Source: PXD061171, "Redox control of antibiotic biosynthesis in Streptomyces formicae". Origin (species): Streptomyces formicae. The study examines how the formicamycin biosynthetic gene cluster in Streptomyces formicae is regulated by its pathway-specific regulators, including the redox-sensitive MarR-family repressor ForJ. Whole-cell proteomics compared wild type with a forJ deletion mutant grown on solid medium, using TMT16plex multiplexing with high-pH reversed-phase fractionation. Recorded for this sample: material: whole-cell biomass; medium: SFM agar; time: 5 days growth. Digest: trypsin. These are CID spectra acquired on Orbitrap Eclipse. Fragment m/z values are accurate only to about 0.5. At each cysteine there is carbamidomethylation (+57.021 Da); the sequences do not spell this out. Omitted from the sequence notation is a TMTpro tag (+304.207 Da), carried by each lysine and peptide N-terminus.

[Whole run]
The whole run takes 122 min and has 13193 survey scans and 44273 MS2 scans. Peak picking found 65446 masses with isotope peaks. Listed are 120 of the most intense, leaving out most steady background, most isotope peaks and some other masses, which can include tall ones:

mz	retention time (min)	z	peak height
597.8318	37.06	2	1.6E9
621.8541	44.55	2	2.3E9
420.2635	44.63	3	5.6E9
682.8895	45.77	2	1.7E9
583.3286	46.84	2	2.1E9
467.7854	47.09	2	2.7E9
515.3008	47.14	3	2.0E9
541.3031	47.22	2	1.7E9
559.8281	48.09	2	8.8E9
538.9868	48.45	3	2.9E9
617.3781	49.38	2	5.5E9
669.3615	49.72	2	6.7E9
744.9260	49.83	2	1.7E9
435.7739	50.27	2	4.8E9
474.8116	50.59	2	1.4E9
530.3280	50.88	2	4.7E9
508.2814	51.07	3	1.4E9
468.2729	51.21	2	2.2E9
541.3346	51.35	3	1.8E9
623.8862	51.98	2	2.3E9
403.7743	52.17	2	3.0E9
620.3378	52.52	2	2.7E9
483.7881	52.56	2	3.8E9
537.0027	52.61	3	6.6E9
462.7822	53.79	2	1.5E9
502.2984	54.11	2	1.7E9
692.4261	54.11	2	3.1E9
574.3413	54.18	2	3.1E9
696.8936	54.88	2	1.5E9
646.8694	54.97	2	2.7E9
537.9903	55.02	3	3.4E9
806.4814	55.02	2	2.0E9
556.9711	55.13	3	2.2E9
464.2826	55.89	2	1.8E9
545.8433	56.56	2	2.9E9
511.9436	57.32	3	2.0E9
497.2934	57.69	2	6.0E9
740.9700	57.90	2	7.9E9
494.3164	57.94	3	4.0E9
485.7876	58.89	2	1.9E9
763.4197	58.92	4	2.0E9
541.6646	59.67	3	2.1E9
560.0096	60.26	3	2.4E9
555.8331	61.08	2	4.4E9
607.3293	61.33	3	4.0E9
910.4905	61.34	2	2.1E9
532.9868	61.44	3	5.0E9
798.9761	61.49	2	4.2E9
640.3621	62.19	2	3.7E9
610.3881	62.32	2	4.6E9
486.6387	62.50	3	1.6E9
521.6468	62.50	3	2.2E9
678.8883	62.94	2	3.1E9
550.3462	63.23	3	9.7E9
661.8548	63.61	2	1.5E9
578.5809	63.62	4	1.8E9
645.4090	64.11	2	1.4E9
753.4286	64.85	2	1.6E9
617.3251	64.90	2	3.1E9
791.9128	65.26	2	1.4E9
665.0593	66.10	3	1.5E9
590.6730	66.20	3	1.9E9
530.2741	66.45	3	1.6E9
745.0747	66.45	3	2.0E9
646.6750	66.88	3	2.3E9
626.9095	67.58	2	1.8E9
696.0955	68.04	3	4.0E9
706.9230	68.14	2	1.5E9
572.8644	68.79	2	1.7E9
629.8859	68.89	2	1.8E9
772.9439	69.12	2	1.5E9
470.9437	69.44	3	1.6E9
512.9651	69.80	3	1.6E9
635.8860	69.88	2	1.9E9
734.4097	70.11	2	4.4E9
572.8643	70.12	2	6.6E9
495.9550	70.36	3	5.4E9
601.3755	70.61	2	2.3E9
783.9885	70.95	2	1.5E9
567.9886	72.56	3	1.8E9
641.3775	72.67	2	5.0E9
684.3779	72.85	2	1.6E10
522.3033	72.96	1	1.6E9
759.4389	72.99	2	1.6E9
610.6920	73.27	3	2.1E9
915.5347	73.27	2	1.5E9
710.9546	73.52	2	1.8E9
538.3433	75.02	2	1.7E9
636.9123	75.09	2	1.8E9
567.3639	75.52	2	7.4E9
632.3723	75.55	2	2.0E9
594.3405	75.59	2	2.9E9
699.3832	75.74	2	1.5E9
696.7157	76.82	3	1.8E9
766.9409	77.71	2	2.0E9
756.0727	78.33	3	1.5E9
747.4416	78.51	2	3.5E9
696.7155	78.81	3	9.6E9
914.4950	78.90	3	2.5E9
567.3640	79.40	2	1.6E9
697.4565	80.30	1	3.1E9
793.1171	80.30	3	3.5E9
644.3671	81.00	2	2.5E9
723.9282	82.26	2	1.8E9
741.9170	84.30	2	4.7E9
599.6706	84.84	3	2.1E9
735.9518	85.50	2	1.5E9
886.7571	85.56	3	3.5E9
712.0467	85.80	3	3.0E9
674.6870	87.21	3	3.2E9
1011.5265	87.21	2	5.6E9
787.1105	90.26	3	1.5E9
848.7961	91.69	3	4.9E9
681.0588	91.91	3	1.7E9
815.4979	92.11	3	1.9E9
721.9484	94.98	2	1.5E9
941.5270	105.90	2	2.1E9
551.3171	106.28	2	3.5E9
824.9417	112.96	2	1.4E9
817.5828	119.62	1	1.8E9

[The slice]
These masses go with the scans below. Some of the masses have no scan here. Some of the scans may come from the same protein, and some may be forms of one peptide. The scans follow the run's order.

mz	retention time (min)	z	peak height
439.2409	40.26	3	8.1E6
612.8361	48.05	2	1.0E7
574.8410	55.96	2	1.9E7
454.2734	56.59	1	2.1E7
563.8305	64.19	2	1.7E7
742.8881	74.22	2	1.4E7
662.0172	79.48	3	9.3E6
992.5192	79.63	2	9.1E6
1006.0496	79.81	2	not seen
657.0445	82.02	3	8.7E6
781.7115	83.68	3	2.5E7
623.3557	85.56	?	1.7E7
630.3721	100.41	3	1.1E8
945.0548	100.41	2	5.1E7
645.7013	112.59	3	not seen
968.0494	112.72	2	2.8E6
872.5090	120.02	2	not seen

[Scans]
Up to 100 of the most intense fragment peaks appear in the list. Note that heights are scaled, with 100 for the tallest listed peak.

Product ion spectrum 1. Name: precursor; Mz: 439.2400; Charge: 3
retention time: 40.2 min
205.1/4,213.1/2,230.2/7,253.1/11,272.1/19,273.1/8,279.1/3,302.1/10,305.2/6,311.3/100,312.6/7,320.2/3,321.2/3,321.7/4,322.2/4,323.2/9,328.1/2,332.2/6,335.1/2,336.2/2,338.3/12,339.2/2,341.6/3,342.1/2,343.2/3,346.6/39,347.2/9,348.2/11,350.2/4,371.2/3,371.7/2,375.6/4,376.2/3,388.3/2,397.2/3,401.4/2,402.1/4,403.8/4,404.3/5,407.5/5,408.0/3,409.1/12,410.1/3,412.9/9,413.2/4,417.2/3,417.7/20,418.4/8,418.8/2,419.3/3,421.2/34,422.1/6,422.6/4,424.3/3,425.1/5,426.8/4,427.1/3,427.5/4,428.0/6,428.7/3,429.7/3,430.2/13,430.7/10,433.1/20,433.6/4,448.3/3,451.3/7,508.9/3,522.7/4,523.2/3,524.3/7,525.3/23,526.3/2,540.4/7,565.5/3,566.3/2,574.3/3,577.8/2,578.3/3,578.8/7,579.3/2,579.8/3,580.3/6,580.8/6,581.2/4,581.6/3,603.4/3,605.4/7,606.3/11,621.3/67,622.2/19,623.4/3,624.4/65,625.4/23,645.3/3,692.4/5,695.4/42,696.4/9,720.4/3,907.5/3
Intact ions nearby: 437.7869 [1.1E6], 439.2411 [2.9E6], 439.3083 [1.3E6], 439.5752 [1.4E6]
Best hit: YGVAPDHPR [99%]
Fragment matches: y2 = 272.1; y3 = 409.1; y4 = 524.3; y5 = 621.3; y5 2+ = 311.3; y6 = 692.4; y6 2+ = 346.6; b2 = 525.3; b3 = 624.4; b4 = 695.4; b4 2+ = 348.2; b6 = 907.5; y5-H2O 2+ = 302.1; b3-H2O = 606.3; y3 isotope = 410.1; b2 isotope = 526.3; y5 isotope = 622.2; b3 isotope = 625.4; b4 isotope = 696.4

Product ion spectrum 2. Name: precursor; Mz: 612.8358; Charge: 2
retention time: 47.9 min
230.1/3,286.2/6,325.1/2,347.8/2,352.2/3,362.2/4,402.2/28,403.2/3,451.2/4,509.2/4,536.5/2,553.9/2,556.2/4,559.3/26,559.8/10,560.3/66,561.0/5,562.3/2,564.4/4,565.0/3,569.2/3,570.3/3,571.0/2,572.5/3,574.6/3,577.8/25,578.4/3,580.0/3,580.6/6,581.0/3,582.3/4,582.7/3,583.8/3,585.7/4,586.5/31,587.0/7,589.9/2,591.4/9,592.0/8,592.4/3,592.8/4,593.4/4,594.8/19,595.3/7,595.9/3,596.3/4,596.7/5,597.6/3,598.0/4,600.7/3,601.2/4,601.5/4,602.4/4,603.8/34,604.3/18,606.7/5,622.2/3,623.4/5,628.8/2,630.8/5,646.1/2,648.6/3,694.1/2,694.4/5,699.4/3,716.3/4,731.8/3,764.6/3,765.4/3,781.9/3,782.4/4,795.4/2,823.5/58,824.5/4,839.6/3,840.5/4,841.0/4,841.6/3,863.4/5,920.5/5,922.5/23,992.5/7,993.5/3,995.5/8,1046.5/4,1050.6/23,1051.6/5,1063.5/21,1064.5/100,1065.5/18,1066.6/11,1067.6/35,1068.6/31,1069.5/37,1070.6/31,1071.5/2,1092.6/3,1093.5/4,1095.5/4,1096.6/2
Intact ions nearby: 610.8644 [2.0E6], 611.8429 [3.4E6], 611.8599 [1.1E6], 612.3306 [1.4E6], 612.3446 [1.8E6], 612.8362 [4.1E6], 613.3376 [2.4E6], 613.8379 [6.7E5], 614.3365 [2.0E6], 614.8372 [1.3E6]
Best hit: GFNAEVQR [99%]
Fragment matches: y3 = 402.2; y6 = 716.3; y7 = 863.4; b1 = 362.2; b2 = 509.2; b3 = 623.4; b4 = 694.4; b5 = 823.5; b6 = 922.5; b7 = 1050.6; a3 = 595.3; precursor-H2O 2+ = 603.8; y3 isotope = 403.2; b5 isotope = 824.5; b7 isotope = 1051.6

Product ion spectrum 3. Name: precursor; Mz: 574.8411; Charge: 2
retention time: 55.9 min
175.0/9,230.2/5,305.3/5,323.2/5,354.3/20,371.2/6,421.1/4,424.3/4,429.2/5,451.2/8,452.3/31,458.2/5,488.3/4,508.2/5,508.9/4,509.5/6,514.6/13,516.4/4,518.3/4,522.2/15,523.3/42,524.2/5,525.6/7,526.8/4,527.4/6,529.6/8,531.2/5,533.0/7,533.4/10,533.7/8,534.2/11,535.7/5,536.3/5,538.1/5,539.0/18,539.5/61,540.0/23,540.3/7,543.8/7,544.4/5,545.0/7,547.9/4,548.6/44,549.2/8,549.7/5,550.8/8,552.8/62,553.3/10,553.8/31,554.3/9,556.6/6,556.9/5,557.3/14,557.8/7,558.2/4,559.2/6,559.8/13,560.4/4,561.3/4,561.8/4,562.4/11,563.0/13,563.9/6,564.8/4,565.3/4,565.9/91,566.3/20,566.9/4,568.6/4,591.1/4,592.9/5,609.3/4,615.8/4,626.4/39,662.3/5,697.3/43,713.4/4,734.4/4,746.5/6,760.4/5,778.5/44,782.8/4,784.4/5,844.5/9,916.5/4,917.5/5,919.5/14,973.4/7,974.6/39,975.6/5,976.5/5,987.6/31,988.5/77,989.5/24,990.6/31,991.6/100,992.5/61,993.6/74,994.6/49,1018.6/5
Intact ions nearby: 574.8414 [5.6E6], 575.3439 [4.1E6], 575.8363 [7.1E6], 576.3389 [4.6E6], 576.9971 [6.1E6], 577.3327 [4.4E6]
Best hit: FAPGTPVR [90%]
Fragment matches: y1 = 175.0; y3 = 371.2; y6 = 626.4; y7 = 697.3; b1 = 452.3; b2 = 523.3; b5 = 778.5; b7 = 974.6; y3-NH3 = 354.3; y6-NH3 = 609.3; b5-H2O = 760.4; a1 = 424.3; precursor-H2O 2+ = 565.9; b2 isotope = 524.2; b7 isotope = 975.6

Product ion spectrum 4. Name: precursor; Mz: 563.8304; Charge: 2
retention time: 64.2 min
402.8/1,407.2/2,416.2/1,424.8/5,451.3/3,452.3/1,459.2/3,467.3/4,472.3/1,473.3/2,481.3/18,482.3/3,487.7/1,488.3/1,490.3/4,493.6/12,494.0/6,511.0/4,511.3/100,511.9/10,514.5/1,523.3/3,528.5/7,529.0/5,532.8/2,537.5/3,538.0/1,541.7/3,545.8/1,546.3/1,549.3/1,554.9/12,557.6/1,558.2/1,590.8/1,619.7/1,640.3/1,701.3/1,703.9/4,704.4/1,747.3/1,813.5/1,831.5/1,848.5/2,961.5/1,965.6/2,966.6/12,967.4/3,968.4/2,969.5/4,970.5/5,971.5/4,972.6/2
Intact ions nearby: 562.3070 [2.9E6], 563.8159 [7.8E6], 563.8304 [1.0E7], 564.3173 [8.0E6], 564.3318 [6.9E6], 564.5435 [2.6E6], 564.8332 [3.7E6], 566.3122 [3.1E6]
Best hit: RGTGATLF [65%]
Fragment matches: y4 = 451.3; b7 2+ = 481.3; precursor-H2O 2+ = 554.9

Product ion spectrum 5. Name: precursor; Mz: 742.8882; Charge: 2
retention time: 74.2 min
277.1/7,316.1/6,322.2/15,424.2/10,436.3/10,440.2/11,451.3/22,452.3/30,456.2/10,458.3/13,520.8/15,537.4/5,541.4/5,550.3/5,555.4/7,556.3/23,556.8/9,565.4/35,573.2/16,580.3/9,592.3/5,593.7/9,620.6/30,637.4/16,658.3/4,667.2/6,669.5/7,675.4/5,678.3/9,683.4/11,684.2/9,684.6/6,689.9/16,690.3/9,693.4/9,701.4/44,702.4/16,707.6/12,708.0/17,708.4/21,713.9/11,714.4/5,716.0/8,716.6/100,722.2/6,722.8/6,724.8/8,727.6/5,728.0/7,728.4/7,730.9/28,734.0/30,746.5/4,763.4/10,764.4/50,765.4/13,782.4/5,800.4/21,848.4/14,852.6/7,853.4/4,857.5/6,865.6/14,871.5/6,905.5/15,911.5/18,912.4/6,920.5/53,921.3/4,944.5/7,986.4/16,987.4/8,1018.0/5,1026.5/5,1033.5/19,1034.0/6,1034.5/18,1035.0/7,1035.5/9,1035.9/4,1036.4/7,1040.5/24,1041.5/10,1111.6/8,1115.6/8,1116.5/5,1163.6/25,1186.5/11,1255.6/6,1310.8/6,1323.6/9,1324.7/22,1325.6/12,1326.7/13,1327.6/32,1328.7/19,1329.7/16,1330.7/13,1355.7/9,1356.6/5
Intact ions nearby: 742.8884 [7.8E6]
Best hit: FLPGGEEEFR [95%]
Fragment matches: y2 = 322.2; y3 = 451.3; y4 = 580.3; y8 = 920.5; y9 = 1033.5; b1 = 452.3; b2 = 565.4; b6 = 905.5; b8 = 1163.6; b4-H2O = 701.4; a1 = 424.2; a2 = 537.4; precursor-H2O 2+ = 734.0; b4-H2O isotope = 702.4; y8 isotope = 921.3

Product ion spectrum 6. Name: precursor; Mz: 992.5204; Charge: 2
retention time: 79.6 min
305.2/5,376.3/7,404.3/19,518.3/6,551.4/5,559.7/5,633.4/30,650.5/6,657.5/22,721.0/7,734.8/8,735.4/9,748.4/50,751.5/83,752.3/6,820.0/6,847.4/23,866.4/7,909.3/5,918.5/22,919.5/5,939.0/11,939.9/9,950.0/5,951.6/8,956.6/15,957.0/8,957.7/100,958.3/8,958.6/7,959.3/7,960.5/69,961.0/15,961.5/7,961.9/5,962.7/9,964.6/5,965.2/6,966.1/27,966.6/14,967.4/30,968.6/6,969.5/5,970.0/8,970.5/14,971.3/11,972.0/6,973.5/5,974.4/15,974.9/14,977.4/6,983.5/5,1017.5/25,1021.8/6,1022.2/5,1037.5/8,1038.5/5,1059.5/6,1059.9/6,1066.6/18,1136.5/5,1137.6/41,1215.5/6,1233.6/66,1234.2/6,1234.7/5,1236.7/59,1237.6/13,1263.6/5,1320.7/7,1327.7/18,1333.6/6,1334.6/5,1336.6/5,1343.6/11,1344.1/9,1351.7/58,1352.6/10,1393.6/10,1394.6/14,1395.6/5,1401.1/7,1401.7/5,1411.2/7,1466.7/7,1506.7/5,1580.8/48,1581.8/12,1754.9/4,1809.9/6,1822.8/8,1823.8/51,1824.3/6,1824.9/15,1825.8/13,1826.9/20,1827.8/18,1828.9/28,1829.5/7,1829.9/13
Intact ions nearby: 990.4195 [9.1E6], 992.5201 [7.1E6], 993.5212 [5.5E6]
Best hit: VNDDVAVTDSLFTAGR [99%]
Fragment matches: y5 = 551.4; y7 = 751.5; y8 = 866.4; y9 = 967.4; y10 = 1066.6; y11 = 1137.6; y12 = 1236.7; y13 = 1351.7; y14 = 1466.7; y15 = 1580.8; b2 = 518.3; b3 = 633.4; b4 = 748.4; b5 = 847.4; b6 = 918.5; b7 = 1017.5; b9 = 1233.6; b10 = 1320.7; b15 = 1809.9; b9-H2O = 1215.5; a1 = 376.3; y4 or b1 = 404.3; precursor-H2O 2+ = 983.5; y7 isotope = 752.3; b6 isotope = 919.5; y9 isotope = 968.6; y12 isotope = 1237.6; y13 isotope = 1352.6; y15 isotope = 1581.8

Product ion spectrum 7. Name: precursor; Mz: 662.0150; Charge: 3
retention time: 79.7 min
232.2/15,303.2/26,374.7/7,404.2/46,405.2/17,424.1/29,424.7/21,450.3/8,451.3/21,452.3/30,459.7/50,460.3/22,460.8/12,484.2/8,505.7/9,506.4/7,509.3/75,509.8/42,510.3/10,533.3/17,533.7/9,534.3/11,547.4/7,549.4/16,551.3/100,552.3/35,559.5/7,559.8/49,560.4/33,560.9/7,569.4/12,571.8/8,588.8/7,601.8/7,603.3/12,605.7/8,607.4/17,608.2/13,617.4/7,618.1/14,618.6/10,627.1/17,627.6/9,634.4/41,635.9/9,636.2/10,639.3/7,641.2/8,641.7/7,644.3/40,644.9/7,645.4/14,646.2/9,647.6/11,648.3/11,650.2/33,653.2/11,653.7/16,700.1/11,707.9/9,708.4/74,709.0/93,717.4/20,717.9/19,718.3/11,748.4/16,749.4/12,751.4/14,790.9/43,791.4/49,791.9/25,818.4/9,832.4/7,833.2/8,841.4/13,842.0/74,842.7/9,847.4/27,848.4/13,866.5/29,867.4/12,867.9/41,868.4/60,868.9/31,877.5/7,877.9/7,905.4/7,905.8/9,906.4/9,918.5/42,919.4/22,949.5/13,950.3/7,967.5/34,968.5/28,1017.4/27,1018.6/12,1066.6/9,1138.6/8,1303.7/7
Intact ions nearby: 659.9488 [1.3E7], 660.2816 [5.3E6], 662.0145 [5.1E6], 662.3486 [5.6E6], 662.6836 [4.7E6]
The same neutral mass as scan 6, at another charge and at about the same time. Recurring here: that scan's b4, b5, b6, y5, y7, y8, y9 and y10.
Best hit: VNDDVAVTDSLFTAGR [99%]
Fragment matches: y2 = 232.2; y3 = 303.2; y4 = 404.2; y5 = 551.3; y7 = 751.4; y8 = 866.5; y9 = 967.5; y9 2+ = 484.2; y10 = 1066.6; y10 2+ = 533.7; y11 2+ = 569.4; b4 = 748.4; b4 2+ = 374.7; b5 = 847.4; b6 = 918.5; b8 2+ = 559.8; b9 2+ = 617.4; b11 2+ = 717.4; b13 2+ = 841.4; b15 2+ = 905.4; y5-H2O = 533.3; b10-NH3 = 1303.7; b11-H2O 2+ = 708.4; b13-H2O 2+ = 832.4; b14-H2O 2+ = 867.9; y15 2+ or b12 2+ = 790.9; y4 isotope = 405.2; y5 isotope = 552.3; b5 isotope = 848.4; y8 isotope = 867.4; b6 isotope = 919.4

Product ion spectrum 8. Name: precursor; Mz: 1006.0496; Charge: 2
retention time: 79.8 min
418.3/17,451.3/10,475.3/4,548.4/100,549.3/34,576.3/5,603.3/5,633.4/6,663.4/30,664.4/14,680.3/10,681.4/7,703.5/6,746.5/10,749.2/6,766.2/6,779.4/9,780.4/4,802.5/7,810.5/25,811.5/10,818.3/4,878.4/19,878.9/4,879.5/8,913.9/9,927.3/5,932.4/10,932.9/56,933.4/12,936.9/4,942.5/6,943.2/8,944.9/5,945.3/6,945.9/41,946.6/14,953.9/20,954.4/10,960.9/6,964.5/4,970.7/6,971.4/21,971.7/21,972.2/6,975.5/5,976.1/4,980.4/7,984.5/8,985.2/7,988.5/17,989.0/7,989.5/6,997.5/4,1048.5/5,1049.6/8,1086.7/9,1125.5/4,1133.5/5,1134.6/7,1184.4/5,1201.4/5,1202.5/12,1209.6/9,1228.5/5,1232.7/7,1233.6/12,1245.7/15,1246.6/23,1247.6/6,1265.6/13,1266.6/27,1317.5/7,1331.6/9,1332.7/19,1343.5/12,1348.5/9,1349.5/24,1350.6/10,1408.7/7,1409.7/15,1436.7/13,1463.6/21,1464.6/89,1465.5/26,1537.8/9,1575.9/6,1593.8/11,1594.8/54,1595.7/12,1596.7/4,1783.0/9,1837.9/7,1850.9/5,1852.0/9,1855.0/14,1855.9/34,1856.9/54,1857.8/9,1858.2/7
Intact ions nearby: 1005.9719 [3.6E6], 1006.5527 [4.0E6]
Best hit: IGTGIGCGIVVGGEVYR [99%]
Fragment matches: y6 = 680.3; y7 = 779.4; y8 = 878.4; y10 = 1048.5; y12 = 1265.6; y16 = 1593.8; b1 = 418.3; b2 = 475.3; b3 = 576.3; b4 = 633.4; b5 = 746.5; b9 = 1133.5; b10 = 1232.7; b11 = 1331.6; y6-NH3 = 663.4; y16-H2O = 1575.9; a3 = 548.4; y6-NH3 isotope = 664.4; y7 isotope = 780.4

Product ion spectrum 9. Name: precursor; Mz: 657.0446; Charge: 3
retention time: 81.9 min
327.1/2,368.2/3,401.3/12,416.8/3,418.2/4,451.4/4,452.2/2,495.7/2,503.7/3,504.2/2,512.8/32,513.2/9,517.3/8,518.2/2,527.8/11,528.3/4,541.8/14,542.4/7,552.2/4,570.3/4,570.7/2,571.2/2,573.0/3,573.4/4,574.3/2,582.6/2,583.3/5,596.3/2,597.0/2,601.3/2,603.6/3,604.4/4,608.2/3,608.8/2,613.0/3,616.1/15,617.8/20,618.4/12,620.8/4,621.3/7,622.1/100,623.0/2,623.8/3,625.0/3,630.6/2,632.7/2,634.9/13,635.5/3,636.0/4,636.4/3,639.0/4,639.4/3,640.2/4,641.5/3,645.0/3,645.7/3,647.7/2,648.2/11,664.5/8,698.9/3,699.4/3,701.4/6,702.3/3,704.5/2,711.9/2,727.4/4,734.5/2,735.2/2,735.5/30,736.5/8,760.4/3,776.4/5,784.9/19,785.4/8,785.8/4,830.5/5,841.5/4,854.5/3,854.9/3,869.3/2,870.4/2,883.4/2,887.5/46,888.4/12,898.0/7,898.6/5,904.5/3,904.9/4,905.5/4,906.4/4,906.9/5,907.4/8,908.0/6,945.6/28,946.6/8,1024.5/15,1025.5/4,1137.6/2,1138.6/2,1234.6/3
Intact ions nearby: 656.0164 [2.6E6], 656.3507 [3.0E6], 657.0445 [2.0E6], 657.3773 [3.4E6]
Best hit: IVFAPLHGEQGDILR [99%]
Fragment matches: y3 = 401.3; y5 = 573.4; y6 = 701.4; y7 = 830.5; y8 = 887.5; y9 = 1024.5; y9 2+ = 512.8; y10 = 1137.6; y11 = 1234.6; y11 2+ = 617.8; b1 = 418.2; b3 = 664.5; b4 = 735.5; b6 = 945.6; b7 2+ = 541.8; b9 2+ = 634.9; b10 2+ = 698.9; b12 2+ = 784.9; b13 2+ = 841.5; y6 isotope = 702.3; b4 isotope = 736.5; y8 isotope = 888.4; b6 isotope = 946.6; y9 isotope = 1025.5

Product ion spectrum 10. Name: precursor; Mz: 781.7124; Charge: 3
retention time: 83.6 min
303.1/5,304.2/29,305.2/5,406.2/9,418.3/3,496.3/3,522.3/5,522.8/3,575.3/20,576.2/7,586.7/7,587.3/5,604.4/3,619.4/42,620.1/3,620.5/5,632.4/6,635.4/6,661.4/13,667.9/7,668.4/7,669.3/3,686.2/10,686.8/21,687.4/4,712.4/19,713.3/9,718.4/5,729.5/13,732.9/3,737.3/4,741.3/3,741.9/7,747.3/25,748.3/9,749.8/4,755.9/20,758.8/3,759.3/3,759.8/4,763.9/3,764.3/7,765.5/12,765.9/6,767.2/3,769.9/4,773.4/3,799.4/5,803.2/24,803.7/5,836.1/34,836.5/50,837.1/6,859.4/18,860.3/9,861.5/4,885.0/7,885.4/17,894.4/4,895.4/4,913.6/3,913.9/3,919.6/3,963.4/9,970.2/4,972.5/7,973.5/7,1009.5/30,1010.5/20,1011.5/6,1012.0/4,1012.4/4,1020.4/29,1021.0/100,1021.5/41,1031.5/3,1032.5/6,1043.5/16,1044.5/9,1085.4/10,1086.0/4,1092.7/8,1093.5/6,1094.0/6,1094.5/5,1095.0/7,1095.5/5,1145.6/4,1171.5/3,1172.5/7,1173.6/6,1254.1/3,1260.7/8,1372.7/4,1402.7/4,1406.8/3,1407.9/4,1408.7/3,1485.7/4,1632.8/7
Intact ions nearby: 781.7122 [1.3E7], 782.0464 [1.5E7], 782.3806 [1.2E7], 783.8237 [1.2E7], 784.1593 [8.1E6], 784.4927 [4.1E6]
Best hit: TPEDFDYQALFHGVDER [99%]
Fragment matches: y2 = 304.2; y5 = 575.3; y6 = 712.4; y7 = 859.4; y8 = 972.5; y9 = 1043.5; y9 2+ = 522.3; y10 = 1171.5; y11 2+ = 667.9; b1 = 406.2; b3 = 632.4; b4 = 747.3; b5 = 894.4; b6 = 1009.5; b7 = 1172.5; b9 2+ = 686.8; b12 2+ = 885.0; b13 2+ = 913.6; b14 2+ = 963.4; b15 2+ = 1021.0; b16 2+ = 1085.4; a3 = 604.4; y5 isotope = 576.2; y6 isotope = 713.3; b4 isotope = 748.3; y7 isotope = 860.3; b6 isotope = 1010.5; y9 isotope = 1044.5; b7 isotope = 1173.6

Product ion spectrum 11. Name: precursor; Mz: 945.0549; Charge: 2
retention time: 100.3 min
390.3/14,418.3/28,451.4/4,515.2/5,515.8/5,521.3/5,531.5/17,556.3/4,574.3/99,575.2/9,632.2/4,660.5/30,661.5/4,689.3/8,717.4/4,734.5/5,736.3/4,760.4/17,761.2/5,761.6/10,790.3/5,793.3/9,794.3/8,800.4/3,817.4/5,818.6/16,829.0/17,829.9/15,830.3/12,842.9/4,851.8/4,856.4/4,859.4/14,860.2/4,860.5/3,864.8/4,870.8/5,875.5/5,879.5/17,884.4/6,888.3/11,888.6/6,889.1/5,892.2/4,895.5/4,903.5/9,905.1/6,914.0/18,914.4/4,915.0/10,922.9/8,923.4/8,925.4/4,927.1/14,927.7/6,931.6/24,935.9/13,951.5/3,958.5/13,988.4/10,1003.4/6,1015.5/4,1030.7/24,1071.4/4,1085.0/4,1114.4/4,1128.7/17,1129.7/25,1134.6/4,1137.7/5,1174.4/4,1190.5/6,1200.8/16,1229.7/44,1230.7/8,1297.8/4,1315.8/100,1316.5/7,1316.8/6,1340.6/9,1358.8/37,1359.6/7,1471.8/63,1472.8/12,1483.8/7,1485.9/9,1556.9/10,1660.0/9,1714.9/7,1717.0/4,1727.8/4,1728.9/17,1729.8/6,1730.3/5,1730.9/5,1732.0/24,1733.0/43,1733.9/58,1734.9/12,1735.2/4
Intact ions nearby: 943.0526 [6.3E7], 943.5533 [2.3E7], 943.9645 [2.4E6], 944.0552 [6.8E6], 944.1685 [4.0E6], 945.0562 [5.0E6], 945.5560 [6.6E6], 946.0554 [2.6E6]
Best hit: LLETGLVVADGLAASR [99%]
Fragment matches: y6 = 574.3; y7 = 689.3; y8 = 760.4; y9 = 859.4; y10 = 958.5; y12 = 1128.7; y13 = 1229.7; y14 = 1358.8; y15 = 1471.8; b1 = 418.3; b2 = 531.5; b3 = 660.5; b5 = 818.6; b6 = 931.6; b7 = 1030.7; b8 = 1129.7; b9 = 1200.8; b10 = 1315.8; b12 = 1485.9; b13 = 1556.9; b15 = 1714.9; y6-H2O = 556.3; y14-H2O = 1340.6; b5-H2O = 800.4; b10-H2O = 1297.8; a1 = 390.3; precursor-H2O 2+ = 935.9; y6 isotope = 575.2; b3 isotope = 661.5; y8 isotope = 761.2; y13 isotope = 1230.7; y14 isotope = 1359.6; y15 isotope = 1472.8

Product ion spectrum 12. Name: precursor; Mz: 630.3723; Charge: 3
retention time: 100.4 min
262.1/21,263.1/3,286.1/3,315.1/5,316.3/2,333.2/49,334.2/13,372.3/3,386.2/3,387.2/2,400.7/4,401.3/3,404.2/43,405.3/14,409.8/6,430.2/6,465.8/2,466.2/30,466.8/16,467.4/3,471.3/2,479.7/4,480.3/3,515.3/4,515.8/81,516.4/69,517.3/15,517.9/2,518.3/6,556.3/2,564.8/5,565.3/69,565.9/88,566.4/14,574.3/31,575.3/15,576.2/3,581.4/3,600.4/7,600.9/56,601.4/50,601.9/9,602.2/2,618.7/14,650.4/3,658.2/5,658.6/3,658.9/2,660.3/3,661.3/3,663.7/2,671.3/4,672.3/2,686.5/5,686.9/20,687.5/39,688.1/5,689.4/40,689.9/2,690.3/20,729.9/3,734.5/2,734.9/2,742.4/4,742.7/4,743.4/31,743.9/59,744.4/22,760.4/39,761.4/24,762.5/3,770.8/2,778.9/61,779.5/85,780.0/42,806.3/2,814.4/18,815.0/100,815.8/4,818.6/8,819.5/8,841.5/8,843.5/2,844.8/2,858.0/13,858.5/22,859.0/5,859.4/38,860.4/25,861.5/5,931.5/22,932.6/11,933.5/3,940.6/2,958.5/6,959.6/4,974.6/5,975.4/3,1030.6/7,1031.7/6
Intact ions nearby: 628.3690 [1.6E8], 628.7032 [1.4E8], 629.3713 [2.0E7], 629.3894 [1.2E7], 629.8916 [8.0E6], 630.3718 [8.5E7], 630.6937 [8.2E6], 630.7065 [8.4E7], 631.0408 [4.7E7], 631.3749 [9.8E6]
The same neutral mass as scan 11, at another charge and at about the same time. Recurring here: that scan's b5, b6, b7, y6, y7, y8, y9 and y10.
Best hit: LLETGLVVADGLAASR [99%]
Fragment matches: y2 = 262.1; y3 = 333.2; y4 = 404.2; y6 = 574.3; y7 = 689.4; y8 = 760.4; y9 = 859.4; y9 2+ = 430.2; y10 = 958.5; y12 2+ = 564.8; b3 = 660.3; b5 = 818.6; b6 = 931.5; b7 = 1030.6; b8 2+ = 565.9; b9 2+ = 600.9; b11 2+ = 686.9; b12 2+ = 743.9; b13 2+ = 778.9; b14 2+ = 814.4; b15 2+ = 858.5; y4-H2O = 386.2; y9-H2O = 841.5; y4 isotope = 405.3; y6 isotope = 575.3; y9 isotope = 860.4; b6 isotope = 932.6; y10 isotope = 959.6

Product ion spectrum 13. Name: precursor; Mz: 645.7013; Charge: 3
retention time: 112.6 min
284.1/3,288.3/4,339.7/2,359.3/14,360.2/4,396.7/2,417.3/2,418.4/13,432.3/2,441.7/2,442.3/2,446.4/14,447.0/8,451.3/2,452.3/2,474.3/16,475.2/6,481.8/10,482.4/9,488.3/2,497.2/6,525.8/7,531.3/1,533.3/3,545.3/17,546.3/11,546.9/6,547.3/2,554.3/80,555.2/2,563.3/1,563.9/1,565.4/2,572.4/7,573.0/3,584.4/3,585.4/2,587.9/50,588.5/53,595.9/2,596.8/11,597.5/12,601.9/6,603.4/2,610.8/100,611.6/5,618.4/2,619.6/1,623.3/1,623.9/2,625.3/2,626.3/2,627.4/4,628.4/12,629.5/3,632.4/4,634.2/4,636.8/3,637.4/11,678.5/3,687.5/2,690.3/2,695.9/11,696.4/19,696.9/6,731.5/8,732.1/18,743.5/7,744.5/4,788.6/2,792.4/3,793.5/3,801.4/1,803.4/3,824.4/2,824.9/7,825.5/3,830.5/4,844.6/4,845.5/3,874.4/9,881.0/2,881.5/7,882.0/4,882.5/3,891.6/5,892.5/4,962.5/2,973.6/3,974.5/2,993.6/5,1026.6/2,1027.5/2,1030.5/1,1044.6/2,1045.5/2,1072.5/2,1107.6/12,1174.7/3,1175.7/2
Best hit: M(ox)LINVAETVVADALR [90%]
Fragment matches: y2 = 288.3; y3 = 359.3; y4 = 474.3; y5 = 545.3; y7 = 743.5; y8 = 844.6; y9 = 973.6; y11 2+ = 572.4; b3 = 678.5; b4 = 792.4; b5 = 891.6; b5 2+ = 446.4; b6 2+ = 481.8; b8 2+ = 596.8; b10 2+ = 695.9; b5-NH3 = 874.4; b8-H2O 2+ = 587.9; b9-H2O 2+ = 637.4; y3 isotope = 360.2; y4 isotope = 475.2; y7 isotope = 744.5; b5 isotope = 892.5; y9 isotope = 974.5

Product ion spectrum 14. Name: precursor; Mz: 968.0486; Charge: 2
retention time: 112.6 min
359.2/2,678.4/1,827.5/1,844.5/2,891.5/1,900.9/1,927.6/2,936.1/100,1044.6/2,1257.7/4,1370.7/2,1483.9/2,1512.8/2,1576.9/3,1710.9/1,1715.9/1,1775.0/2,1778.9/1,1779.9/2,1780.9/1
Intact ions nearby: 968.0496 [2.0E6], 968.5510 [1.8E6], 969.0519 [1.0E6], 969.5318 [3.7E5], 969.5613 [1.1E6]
The same neutral mass as scan 13, at another charge and at about the same time. The peaks in common include scan 13's b3, b5 and y3.
Best hit: M(ox)LINVAETVVADALR [90%]
Fragment matches: y3 = 359.2; y10 = 1044.6; y12 = 1257.7; b3 = 678.4; b5 = 891.5; b12 = 1576.9; y8-NH3 = 827.5

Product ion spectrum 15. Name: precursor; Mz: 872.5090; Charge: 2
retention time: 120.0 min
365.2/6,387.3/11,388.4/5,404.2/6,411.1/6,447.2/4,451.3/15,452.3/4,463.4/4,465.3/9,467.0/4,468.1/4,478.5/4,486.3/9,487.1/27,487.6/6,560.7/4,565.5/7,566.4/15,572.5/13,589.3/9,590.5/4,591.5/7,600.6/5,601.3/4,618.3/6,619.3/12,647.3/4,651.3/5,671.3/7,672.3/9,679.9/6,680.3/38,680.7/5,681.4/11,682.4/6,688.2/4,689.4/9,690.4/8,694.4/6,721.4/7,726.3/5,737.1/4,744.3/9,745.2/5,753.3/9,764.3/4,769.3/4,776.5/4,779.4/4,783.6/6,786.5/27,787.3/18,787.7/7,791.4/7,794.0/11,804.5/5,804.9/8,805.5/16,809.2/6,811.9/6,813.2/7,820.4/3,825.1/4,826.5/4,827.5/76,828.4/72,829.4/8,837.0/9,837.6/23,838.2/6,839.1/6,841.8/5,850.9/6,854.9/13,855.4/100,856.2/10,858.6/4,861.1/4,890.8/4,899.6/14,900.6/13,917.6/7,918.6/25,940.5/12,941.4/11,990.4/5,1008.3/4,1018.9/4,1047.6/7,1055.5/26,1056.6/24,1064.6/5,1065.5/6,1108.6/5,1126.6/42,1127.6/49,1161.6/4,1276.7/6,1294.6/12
Best hit: no confident match

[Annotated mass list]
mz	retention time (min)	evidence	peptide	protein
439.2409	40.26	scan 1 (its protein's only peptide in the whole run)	YGVAPDHPR	ferredoxin--NADP(+) reductase (A0A291Q1U0) (rests on one peptide)
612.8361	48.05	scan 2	GFNAEVQR	phosphoenolpyruvate--glycerone phosphotransferase (A0A291Q277)
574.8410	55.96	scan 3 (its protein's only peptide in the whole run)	FAPGTPVR	Helicase, SNF2/RAD54 family (A0A291Q233) (rests on one peptide)
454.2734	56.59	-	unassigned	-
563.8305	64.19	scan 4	RGTGATLF (uncertain)	phosphoenolpyruvate--glycerone phosphotransferase (A0A291Q277), if the peptide is right
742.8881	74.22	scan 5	FLPGGEEEFR	Peptidase (A0A291QJU0)
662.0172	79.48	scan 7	VNDDVAVTDSLFTAGR	phosphoenolpyruvate--glycerone phosphotransferase (A0A291Q277)
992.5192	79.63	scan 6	VNDDVAVTDSLFTAGR	phosphoenolpyruvate--glycerone phosphotransferase (A0A291Q277)
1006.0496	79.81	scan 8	IGTGIGCGIVVGGEVYR	Mlc, transcriptional repressor of MalT (The transcriptional activator of maltose regulon) and manXYZ operon (A0A291QKF6)
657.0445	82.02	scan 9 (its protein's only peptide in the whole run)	IVFAPLHGEQGDILR	Transcriptional regulator, TetR family (A0A291Q187) (rests on one peptide)
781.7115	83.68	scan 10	TPEDFDYQALFHGVDER	Peptidase (A0A291QJU0)
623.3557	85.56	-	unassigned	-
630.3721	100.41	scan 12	LLETGLVVADGLAASR	Mlc, transcriptional repressor of MalT (The transcriptional activator of maltose regulon) and manXYZ operon (A0A291QKF6)
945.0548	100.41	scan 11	LLETGLVVADGLAASR	Mlc, transcriptional repressor of MalT (The transcriptional activator of maltose regulon) and manXYZ operon (A0A291QKF6)
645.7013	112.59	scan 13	M(ox)LINVAETVVADALR	phosphoenolpyruvate--glycerone phosphotransferase (A0A291Q277)
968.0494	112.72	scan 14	M(ox)LINVAETVVADALR	phosphoenolpyruvate--glycerone phosphotransferase (A0A291Q277)
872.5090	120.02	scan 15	unassigned	-

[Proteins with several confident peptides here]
- Scans 2, 6, 7, 13 and 14: 3 peptides of phosphoenolpyruvate--glycerone phosphotransferase (KY5_0811, A0A291Q277). These scans cover residues 3-17, 132-147 and 269-276 of its 330 residues. Scan 4 may belong here too.
- Scans 5 and 10: 2 peptides of Peptidase (KY5_6824, A0A291QJU0). These scans cover residues 331-340 and 416-432 of its 452 residues.
- Scans 8, 11 and 12: 2 peptides of Mlc, transcriptional repressor of MalT (The transcriptional activator of maltose regulon) and manXYZ operon (KY5_6925, A0A291QKF6). These scans cover residues 49-64 and 212-228 of its 396 residues.